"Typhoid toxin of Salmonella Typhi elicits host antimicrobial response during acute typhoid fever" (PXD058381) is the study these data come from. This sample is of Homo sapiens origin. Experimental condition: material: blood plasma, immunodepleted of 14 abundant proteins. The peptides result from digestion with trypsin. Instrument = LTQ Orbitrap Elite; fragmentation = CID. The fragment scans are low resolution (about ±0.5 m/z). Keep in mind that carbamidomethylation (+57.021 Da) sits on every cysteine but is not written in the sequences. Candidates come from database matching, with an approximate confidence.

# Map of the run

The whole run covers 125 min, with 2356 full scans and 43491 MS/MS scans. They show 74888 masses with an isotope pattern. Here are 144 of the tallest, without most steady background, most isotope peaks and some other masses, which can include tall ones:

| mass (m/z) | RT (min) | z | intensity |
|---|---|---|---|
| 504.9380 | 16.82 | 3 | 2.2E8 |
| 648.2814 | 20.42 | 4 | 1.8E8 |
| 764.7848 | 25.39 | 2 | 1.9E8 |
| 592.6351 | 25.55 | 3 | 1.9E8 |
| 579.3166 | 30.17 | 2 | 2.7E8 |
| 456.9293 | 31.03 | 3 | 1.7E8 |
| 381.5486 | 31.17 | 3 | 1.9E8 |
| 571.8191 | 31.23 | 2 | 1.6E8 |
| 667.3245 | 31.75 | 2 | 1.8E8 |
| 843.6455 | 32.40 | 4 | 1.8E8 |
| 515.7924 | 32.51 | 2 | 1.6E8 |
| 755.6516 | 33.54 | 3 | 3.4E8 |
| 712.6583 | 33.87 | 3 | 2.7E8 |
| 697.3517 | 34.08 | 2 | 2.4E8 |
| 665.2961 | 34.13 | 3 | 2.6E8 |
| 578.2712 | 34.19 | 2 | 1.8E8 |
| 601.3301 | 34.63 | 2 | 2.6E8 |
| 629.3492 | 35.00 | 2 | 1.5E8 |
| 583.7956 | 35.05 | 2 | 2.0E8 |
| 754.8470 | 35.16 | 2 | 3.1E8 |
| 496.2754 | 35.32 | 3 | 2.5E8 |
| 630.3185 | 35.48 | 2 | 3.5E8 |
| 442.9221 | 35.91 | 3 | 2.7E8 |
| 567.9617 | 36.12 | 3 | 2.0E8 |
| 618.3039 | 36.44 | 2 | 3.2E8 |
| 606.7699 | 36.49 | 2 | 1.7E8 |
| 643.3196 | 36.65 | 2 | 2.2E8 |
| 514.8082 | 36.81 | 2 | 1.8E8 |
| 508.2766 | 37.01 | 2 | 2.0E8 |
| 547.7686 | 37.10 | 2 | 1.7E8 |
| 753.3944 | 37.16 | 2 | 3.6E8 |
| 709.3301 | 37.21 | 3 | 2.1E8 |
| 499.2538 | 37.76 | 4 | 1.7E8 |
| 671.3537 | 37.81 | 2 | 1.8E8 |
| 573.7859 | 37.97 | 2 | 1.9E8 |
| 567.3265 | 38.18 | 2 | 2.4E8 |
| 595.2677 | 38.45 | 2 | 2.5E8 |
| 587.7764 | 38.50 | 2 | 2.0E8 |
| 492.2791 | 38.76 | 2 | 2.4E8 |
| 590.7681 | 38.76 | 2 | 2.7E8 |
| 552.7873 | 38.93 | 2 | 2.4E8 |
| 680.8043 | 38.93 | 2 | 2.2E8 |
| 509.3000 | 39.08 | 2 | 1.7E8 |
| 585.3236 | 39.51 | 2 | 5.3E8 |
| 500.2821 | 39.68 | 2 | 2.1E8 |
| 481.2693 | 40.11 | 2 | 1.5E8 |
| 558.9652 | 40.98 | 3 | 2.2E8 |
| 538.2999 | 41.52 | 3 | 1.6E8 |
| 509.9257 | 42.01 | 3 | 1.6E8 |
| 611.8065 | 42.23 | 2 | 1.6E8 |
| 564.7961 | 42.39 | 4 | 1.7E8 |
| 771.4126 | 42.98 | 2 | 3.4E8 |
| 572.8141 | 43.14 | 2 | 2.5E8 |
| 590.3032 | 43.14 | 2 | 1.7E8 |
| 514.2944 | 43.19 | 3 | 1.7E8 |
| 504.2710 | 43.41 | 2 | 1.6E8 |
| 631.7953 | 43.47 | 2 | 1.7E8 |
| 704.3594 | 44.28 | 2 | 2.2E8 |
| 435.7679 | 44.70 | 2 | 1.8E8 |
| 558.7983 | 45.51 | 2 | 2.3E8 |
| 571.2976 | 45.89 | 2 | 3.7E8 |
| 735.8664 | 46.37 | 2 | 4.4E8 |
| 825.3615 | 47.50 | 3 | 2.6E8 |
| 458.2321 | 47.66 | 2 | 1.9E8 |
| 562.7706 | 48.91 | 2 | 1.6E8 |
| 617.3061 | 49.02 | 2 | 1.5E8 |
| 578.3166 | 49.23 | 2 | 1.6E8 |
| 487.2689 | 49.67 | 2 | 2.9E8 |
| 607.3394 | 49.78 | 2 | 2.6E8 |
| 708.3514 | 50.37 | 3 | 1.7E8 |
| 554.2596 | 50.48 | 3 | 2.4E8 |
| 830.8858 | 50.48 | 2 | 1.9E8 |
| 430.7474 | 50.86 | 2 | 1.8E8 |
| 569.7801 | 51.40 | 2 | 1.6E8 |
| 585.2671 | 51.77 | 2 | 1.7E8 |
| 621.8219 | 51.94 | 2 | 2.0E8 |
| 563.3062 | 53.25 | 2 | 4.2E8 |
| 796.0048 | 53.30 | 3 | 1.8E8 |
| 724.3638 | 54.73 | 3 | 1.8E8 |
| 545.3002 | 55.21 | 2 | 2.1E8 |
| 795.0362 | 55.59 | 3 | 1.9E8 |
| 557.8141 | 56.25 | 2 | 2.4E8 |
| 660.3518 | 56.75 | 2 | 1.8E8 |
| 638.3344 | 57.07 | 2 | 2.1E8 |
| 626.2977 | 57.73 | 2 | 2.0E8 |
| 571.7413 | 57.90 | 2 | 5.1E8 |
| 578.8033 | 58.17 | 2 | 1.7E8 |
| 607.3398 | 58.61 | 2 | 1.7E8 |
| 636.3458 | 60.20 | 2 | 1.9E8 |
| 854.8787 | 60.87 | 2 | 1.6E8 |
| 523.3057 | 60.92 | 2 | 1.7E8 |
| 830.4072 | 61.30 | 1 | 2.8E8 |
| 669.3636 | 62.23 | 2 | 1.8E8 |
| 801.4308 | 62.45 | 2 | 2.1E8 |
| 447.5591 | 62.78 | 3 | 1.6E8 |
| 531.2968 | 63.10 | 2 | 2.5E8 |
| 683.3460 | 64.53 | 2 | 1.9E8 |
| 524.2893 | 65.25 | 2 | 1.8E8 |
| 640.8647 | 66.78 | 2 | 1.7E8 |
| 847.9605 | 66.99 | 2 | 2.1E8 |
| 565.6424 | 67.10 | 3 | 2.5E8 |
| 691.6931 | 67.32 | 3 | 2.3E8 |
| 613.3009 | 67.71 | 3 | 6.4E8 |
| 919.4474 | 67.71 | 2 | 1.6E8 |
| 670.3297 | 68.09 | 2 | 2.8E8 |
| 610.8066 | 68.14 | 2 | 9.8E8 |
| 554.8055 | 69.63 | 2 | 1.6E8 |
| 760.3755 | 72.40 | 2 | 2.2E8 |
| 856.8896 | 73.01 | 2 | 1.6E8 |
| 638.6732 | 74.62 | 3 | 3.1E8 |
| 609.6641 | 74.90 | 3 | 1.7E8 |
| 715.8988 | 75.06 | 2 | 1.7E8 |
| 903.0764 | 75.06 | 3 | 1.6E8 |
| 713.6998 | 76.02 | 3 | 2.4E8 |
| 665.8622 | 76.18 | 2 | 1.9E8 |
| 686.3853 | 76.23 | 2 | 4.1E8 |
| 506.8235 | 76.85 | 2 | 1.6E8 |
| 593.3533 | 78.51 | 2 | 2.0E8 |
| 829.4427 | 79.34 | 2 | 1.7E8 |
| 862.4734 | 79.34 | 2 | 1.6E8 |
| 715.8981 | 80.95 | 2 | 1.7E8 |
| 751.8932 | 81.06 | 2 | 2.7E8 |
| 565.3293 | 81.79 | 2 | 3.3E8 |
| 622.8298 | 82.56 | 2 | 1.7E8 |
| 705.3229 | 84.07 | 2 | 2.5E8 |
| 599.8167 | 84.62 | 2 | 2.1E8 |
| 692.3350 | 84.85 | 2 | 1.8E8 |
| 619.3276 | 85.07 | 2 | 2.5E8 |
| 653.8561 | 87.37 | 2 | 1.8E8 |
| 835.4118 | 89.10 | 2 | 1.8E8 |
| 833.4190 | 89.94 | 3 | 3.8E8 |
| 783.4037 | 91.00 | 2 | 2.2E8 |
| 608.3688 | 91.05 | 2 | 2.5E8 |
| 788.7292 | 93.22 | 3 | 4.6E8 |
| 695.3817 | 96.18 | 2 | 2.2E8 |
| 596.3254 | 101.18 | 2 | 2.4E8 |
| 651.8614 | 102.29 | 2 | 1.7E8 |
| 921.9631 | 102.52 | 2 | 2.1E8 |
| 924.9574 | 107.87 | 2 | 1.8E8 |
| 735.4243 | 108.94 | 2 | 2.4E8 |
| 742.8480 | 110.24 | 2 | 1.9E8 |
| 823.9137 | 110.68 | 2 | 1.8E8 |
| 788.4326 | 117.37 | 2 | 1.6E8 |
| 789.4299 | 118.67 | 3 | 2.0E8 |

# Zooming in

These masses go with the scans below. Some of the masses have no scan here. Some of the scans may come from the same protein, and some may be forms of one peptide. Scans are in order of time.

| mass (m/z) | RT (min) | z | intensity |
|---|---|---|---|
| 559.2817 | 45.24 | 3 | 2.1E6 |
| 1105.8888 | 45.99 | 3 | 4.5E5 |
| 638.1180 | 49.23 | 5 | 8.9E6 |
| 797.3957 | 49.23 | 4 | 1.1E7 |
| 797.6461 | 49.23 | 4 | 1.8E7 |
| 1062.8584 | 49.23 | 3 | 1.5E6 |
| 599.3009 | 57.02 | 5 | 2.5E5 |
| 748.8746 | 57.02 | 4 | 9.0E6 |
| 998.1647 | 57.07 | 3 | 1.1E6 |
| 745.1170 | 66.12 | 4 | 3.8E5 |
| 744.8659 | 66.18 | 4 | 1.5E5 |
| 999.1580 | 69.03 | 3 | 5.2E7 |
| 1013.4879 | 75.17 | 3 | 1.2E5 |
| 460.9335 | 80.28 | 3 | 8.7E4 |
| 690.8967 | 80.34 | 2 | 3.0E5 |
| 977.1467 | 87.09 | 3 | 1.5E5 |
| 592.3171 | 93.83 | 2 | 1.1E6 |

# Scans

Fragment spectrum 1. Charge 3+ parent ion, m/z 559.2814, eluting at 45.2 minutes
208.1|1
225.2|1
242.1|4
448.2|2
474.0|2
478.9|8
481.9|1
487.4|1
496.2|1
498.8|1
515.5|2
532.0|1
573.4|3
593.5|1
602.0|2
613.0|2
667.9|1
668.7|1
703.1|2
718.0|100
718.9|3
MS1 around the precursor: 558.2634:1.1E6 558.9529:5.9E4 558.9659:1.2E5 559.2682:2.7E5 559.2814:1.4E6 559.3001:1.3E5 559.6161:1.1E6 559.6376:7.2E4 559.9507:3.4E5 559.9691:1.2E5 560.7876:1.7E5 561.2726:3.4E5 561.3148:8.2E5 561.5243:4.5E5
Leading candidate: unknown

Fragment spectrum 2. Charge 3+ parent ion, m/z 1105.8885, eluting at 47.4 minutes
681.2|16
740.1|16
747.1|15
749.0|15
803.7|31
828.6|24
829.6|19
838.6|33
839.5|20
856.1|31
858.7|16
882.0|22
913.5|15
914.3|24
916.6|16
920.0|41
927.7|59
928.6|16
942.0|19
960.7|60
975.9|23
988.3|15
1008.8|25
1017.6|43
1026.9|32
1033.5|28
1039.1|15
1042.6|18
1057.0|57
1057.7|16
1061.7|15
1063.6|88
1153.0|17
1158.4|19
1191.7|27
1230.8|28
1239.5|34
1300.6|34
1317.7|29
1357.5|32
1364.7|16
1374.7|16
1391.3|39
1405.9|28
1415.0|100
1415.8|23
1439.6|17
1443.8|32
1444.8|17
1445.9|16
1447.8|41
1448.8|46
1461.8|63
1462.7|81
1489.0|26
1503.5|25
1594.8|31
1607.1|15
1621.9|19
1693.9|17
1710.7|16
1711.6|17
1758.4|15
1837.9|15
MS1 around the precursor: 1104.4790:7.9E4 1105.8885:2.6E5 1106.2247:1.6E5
Leading candidate: KGHVLFRPTVSQQQSCPTCSTSLLN[+0.9840]GHFK
ID confidence: low, 40%
Fragment assignments:
y8+ 916.6
y9+ 1017.6
y13+ 1462.7
y16+ 1837.9
y22++ 1239.5
y23++ 1317.7
y24++ 1391.3
y25++ 1447.8
y28+++ 1063.6
b7+ 838.6
b13++ 740.1
b14+ 1607.1
b15+ 1693.9
b16++ 927.7
b17++ 975.9
b18++ 1026.9
b23++ 1300.6
b24++ 1357.5
b25++ 1415.0
y22-H2O++ 1230.8
b13-NH3+ 1461.8
b25-H2O++ 1405.9
b7+ isotope 839.5

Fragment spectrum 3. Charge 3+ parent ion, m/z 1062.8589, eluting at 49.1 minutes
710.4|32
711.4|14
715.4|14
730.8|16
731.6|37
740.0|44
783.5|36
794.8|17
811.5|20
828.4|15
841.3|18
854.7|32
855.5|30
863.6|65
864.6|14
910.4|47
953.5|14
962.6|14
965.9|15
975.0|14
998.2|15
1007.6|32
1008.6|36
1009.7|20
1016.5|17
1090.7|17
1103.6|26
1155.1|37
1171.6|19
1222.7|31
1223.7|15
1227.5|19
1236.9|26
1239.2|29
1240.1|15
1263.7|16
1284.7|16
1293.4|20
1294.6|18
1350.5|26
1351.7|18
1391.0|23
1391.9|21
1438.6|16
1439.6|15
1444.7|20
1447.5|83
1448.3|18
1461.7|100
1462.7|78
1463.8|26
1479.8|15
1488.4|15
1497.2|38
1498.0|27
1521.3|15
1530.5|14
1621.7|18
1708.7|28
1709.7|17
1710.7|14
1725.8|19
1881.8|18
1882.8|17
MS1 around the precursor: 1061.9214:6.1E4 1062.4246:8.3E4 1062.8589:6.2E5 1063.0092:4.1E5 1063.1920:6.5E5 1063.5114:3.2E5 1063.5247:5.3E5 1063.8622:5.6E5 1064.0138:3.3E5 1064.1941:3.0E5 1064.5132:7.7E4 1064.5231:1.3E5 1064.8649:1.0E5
Leading candidate: GHVLFRPTVSQQQSCPTCSTSLLNGHFK
ID confidence: high, 99%
Fragment assignments:
y6+ 715.4
y7+ 828.4
y9+ 1016.5
y10+ 1103.6
y11+ 1263.7
y13+ 1461.7
y13++ 731.6
y14+ 1621.7
y15+ 1708.7
y19++ 1090.7
y22++ 1239.2
y24++ 1391.0
y26++ 1497.2
y26+++ 998.2
b6+ 710.4
b9+ 1007.6
b11+ 1222.7
b13++ 740.0
b14++ 783.5
b15+ 1725.8
b15++ 863.6
b17++ 962.6
b22++ 1236.9
b23++ 1293.4
b24++ 1350.5
y13-NH3+ 1444.7
b17-H2O++ 953.5
y14++ or y7-NH3+ 811.5
y15++ or b15-H2O++ 854.7
y25++ or b26++ 1447.5
b6+ isotope 711.4
b11+ isotope 1223.7
y13+ isotope 1462.7
y15+ isotope 1709.7

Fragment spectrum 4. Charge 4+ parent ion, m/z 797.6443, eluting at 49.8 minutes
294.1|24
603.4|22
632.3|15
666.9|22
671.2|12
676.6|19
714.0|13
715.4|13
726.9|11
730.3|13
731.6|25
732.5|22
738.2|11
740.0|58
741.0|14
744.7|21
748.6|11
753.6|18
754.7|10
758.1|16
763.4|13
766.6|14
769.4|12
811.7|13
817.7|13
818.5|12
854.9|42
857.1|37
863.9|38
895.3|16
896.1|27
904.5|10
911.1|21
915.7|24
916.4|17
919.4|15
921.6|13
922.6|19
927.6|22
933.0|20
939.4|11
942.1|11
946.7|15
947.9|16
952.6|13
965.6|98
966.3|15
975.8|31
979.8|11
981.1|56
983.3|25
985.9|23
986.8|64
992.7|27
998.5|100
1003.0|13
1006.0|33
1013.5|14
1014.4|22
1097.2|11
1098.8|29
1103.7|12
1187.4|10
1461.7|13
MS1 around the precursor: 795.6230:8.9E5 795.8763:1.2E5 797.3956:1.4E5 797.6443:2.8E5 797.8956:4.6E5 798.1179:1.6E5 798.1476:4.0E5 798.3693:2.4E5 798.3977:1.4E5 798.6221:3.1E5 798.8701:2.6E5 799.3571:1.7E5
Leading candidate: GHVLFRPTVSQQQSCPTCSTSLLNGHFK picked at isotope +1
ID confidence: very low, 35%
Also possible: GHVLFRPTVSQQQ[+0.9840]SCPTCSTSLLNGHFK, very low, 20%; GHVLFRPTVSQQ[+0.9840]QSCPTCSTSLLNGHFK, very low, 20%; GHVLFRPTVSQ[+0.9840]QQSCPTCSTSLLNGHFK, very low, 10%
Fragment assignments under the best match:
y6+ 715.4
y8+ 915.7
y10+ 1103.7
y11++ 632.3
y13+ 1461.7
y14++ 811.7
y15++ 854.9
y17++ 983.3
y24+++ 927.6
b13++ 740.0
b15++ 863.9
b20+++ 758.1
b27+++ 1014.4
y2+ or b3+ 294.1
y25+++ or b26+++ 965.6
y26+++ or y9-H2O+ 998.5

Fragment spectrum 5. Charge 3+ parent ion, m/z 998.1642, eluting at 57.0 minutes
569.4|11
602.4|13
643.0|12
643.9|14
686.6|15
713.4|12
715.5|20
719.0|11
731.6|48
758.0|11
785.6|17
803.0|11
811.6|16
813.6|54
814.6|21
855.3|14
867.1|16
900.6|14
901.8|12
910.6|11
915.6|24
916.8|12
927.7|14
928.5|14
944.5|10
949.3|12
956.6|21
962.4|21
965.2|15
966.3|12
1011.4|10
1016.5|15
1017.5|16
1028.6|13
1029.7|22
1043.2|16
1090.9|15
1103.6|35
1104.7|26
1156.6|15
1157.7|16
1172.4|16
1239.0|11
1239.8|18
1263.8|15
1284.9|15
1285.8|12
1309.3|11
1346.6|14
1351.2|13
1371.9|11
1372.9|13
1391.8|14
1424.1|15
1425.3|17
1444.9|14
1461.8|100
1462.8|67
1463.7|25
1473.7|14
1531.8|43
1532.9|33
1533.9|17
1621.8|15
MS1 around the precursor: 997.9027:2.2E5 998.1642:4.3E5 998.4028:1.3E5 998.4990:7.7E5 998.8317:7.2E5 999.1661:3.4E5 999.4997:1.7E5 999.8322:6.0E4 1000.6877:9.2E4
Relative to scan 3, the neutral mass is about 194.08 Da lighter. Shared peaks include scan 3's y9+, y10+, y11+, y13+, y13++, y14+, y19++ and y22++. Shifted by that mass, divided by the ion's charge: scan 3's b9+ to 813.6 (b7+ here), b11+ to 1028.6 (b9+ here), b13++ to 643.0 (b11++ here), b14++ to 686.6 (b12++ here), b15+ to 1531.8 (b13+ here).
Leading candidate: VLFRPTVSQQQSCPTCSTSLLNGHFK
ID confidence: high, 99%
Fragment assignments:
y5+ 602.4
y6+ 715.5
y8+ 915.6
y9+ 1016.5
y10+ 1103.6
y11+ 1263.8
y13+ 1461.8
y13++ 731.6
y14+ 1621.8
y14++ 811.6
y15++ 855.3
y19++ 1090.9
y22++ 1239.0
b7+ 813.6
b8+ 900.6
b9+ 1028.6
b11+ 1284.9
b11++ 643.0
b12+ 1371.9
b12++ 686.6
b13+ 1531.8
b7+ isotope 814.6
y10+ isotope 1104.7
b11+ isotope 1285.8
y13+ isotope 1462.8
b13+ isotope 1532.9

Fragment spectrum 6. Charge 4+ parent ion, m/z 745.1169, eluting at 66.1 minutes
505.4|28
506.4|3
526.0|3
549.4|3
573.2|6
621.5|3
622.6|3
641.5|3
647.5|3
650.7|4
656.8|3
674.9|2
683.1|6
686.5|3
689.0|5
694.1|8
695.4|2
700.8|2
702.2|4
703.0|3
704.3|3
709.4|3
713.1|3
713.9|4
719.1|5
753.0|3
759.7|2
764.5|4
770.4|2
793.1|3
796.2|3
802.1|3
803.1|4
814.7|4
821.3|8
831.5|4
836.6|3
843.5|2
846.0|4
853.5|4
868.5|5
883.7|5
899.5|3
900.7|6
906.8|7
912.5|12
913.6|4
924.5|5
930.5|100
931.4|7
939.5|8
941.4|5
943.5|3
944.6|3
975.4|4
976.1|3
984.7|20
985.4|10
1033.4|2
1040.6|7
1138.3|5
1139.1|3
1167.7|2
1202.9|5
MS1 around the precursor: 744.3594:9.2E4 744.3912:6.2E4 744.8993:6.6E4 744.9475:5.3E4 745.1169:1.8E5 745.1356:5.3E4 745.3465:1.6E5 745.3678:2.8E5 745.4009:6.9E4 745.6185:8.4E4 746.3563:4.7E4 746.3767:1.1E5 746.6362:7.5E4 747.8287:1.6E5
Leading candidate: GMADQ[-17.0265]DGLKPTIDKPSEDSPPLEMLGPR
ID confidence: medium, 65%
Fragment assignments:
y8+ 912.5
y9++ 505.4
y26+++ 930.5
b9+ 899.5
b19++ 984.7
y8+ isotope 913.6

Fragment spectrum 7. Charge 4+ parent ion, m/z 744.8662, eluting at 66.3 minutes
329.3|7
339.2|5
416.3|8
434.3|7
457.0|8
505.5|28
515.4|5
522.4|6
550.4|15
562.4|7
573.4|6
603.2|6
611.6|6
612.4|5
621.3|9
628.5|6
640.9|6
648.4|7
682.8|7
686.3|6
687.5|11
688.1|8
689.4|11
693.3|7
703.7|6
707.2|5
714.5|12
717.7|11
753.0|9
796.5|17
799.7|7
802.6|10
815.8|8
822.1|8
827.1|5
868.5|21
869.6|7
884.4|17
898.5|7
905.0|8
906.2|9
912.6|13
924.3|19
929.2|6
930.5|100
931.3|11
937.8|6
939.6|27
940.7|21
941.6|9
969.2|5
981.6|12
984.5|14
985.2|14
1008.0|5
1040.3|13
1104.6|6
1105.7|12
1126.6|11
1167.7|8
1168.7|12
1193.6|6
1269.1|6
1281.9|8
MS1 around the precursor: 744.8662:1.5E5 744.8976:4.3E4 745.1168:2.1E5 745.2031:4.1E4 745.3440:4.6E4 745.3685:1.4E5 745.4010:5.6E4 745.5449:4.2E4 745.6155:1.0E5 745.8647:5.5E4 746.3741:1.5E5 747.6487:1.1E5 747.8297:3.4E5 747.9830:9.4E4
Leading candidate: GMAD[-18.0106]QDGLKPTIDKPSEDSPPLEMLGPR
ID confidence: very low, 20%
Also possible: GMADQD[-18.0106]GLKPTIDKPSEDSPPLEMLGPR, very low, 15%
Fragment assignments under the best match:
y3+ 329.3
y5+ 573.4
y8+ 912.6
y9++ 505.5
y13++ 714.5
y15++ 827.1
y16++ 884.4
y19++ 1040.3
y26+++ 930.5
b9+ 898.5
b19++ 984.5

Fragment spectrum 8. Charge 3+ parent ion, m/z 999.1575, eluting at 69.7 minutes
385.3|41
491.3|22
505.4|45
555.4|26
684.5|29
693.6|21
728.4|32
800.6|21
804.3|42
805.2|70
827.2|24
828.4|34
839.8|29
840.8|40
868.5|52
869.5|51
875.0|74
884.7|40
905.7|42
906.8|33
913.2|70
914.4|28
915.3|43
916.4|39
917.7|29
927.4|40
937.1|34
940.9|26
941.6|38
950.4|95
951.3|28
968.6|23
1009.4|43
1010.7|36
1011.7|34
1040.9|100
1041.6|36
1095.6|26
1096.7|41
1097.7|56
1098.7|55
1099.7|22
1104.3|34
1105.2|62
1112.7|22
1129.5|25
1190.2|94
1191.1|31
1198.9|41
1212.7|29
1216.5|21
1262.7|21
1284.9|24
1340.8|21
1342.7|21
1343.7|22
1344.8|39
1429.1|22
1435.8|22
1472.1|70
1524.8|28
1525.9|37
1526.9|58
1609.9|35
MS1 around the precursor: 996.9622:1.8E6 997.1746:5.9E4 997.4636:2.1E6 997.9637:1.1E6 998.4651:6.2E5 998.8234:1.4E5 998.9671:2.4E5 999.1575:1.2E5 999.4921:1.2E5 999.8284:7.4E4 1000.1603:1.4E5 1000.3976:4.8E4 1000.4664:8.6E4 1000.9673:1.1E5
Leading candidate: GMADQDGLKPTIDKPSEDSPPLEMLGPR picked at isotope +1
ID confidence: very low, 35%
Also possible: GMADQ[+0.9840]DGLKPTIDKPSEDSPPLEMLGPR, very low, 5%
Fragment assignments under the best match:
y9+ 1009.4
y9++ 505.4
y10+ 1096.7
y12+ 1340.8
y14+ 1524.8
y15++ 827.2
y16++ 884.7
y20++ 1104.3
b13+ 1342.7
b14+++ 491.3
b16++ 828.4
b18++ 950.4
y5-H2O+ 555.4
b13+ isotope 1343.7

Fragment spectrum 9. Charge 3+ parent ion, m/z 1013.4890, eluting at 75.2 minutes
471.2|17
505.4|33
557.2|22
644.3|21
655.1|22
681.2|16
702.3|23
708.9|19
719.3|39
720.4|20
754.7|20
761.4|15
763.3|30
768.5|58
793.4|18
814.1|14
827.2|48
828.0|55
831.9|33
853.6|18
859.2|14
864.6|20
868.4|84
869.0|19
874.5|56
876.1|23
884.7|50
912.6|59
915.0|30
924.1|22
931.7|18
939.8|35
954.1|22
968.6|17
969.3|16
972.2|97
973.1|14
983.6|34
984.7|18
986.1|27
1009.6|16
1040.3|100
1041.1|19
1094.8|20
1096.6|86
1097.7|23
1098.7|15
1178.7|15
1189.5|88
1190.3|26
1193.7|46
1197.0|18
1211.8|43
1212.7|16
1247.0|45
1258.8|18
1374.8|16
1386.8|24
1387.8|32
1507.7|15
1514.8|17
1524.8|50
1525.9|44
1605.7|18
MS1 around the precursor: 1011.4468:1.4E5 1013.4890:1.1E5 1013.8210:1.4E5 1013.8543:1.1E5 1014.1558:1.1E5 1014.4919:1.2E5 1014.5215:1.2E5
Leading candidate: [+27.9949]-GM[+15.9949]ADQDGLKPTIDKPSEDSPPLEMLGPR
ID confidence: low, 40%
Fragment assignments:
y6+ 702.3
y8+ 912.6
y9+ 1009.6
y9++ 505.4
y10+ 1096.6
y11+ 1211.8
y14+ 1524.8
y14++ 763.3
y15++ 827.2
y16++ 884.7
y19++ 1040.3
y22++ 1189.5
y22+++ 793.4
y23++ 1247.0
y24+++ 874.5
b7+ 719.3
b14+ 1514.8
b18++ 972.2
y14-NH3+ 1507.7
b6-H2O+ 644.3
b7+ isotope 720.4
y10+ isotope 1097.7
y11+ isotope 1212.7
y14+ isotope 1525.9

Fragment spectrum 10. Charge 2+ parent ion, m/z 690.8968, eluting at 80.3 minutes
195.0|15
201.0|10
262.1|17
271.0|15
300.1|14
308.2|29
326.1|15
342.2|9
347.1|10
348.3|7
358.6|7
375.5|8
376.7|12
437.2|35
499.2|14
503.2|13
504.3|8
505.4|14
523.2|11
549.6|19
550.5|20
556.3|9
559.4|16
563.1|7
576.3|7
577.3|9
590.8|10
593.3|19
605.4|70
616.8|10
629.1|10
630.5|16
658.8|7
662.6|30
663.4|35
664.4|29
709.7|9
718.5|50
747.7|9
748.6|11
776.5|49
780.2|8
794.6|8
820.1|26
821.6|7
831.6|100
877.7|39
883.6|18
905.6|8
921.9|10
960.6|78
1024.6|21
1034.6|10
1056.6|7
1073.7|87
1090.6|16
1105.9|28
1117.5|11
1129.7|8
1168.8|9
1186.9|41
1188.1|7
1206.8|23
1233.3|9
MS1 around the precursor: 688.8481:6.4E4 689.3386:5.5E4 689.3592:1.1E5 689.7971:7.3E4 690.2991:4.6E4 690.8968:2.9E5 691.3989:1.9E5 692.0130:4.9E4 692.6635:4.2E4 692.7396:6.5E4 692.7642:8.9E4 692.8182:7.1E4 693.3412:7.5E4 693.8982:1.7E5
Leading candidate: GHILELLTEVTR
ID confidence: high, 99%
Fragment assignments:
y3+ 375.5
y5+ 605.4
y6+ 718.5
y7+ 831.6
y8+ 960.6
y9+ 1073.7
y10+ 1186.9
y11++ 662.6
b2+ 195.0
b3+ 308.2
b5+ 550.5
b6+ 663.4
b7+ 776.5
b8+ 877.7
b10+ 1105.9
b11+ 1206.8
y9-NH3+ 1056.6
y10-H2O+ 1168.8

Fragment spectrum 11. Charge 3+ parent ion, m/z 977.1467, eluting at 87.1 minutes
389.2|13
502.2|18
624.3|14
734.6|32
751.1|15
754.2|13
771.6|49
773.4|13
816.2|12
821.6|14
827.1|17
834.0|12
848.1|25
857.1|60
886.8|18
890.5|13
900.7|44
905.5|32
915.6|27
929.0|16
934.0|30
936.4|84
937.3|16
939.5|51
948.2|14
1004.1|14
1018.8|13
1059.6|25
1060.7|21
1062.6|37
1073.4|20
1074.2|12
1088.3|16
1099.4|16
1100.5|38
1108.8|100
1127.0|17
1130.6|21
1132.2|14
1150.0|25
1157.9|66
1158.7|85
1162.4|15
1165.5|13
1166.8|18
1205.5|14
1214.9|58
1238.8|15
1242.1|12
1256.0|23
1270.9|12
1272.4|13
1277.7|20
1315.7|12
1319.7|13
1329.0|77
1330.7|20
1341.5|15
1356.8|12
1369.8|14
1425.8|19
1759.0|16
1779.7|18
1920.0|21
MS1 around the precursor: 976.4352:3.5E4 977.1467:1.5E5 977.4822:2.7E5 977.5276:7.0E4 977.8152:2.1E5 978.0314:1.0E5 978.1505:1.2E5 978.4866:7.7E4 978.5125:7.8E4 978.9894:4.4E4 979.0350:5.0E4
Leading candidate: ICDLLVANNHFAHFFAPQNLTNMNK
ID confidence: high, 99%
Fragment assignments:
y9+ 1059.6
y10+ 1130.6
y11+ 1277.7
y15++ 890.5
y18++ 1073.4
y19++ 1108.8
y20++ 1157.9
y21++ 1214.9
y22+++ 848.1
y23++ 1329.0
y24+++ 939.5
b3+ 389.2
b4+ 502.2
b14++ 827.1
b15++ 900.7
b16++ 936.4
b20++ 1162.4
y23-H2O++ 1319.7
y9+ isotope 1060.7

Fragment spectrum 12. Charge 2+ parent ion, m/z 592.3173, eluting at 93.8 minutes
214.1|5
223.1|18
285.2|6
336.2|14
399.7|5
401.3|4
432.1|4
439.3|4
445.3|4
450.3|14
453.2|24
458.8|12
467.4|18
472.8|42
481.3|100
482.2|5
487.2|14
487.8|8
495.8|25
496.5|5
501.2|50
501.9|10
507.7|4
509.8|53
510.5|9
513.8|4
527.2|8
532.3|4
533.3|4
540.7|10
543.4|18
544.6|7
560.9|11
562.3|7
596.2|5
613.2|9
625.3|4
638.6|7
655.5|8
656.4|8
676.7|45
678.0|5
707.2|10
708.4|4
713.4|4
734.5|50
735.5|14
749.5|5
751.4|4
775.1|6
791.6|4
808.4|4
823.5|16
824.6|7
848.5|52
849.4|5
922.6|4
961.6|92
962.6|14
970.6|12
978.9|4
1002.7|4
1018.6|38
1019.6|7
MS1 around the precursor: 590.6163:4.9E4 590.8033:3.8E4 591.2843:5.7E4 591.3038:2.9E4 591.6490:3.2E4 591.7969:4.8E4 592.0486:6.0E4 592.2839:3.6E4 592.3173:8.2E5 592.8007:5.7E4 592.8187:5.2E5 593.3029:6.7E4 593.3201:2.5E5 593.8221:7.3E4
Leading candidate: GRFPLYNLGF
ID confidence: high, 99%
Fragment assignments:
y2+ 223.1
y3+ 336.2
y4+ 450.3
y5+ 613.2
y7+ 823.5
y8+ 970.6
b2+ 214.1
b6+ 734.5
b7+ 848.5
b8+ 961.6
b8++ 481.3
b9+ 1018.6
b9++ 509.8
y5-NH3+ 596.2
a5+ 543.4
b6+ isotope 735.5
y7+ isotope 824.6
b7+ isotope 849.4
b8+ isotope 962.6
b9+ isotope 1019.6

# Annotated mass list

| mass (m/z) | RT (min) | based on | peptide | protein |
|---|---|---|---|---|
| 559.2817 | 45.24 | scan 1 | unassigned | - |
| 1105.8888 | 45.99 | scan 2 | KGHVLFRPTVSQQQSCPTCSTSLLN[+0.9840]GHFK (only a guess) | ITIH1, if the peptide is right |
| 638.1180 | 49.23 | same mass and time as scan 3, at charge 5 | GHVLFRPTVSQQQSCPTCSTSLLNGHFK | ITIH1 |
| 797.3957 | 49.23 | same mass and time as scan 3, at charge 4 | GHVLFRPTVSQQQSCPTCSTSLLNGHFK | ITIH1 |
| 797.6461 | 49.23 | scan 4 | GHVLFRPTVSQQQSCPTCSTSLLNGHFK picked at isotope +1 (only a guess) | ITIH1, if the peptide is right |
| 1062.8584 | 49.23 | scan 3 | GHVLFRPTVSQQQSCPTCSTSLLNGHFK | ITIH1 |
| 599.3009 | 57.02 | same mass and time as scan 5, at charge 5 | VLFRPTVSQQQSCPTCSTSLLNGHFK | ITIH1 |
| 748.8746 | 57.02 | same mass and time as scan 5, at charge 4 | VLFRPTVSQQQSCPTCSTSLLNGHFK | ITIH1 |
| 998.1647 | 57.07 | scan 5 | VLFRPTVSQQQSCPTCSTSLLNGHFK | ITIH1 |
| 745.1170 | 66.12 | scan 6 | GMADQ[-17.0265]DGLKPTIDKPSEDSPPLEMLGPR (uncertain) | ITIH1, if the peptide is right |
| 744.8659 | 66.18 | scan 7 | GMAD[-18.0106]QDGLKPTIDKPSEDSPPLEMLGPR (only a guess) | ITIH1, if the peptide is right |
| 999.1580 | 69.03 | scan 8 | GMADQDGLKPTIDKPSEDSPPLEMLGPR picked at isotope +1 (only a guess) | ITIH1, if the peptide is right |
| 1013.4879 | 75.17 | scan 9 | [+27.9949]-GM[+15.9949]ADQDGLKPTIDKPSEDSPPLEMLGPR (only a guess) | ITIH1, if the peptide is right |
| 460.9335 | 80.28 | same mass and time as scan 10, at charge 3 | GHILELLTEVTR | CASP14, a contaminant |
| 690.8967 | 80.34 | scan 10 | GHILELLTEVTR | CASP14, a contaminant |
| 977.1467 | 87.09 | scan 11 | ICDLLVANNHFAHFFAPQNLTNMNK | ITIH1 |
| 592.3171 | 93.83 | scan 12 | GRFPLYNLGF | ITIH1 |

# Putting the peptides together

- Scans 3, 5, 11 and 12: 4 peptides of Inter-alpha-trypsin inhibitor heavy chain H1 (ITIH1, P19827). These scans cover residues 230-257, 267-291 and 426-435 of its 911 residues. Scans 2, 4, 6, 7, 8 and 9 may belong here too.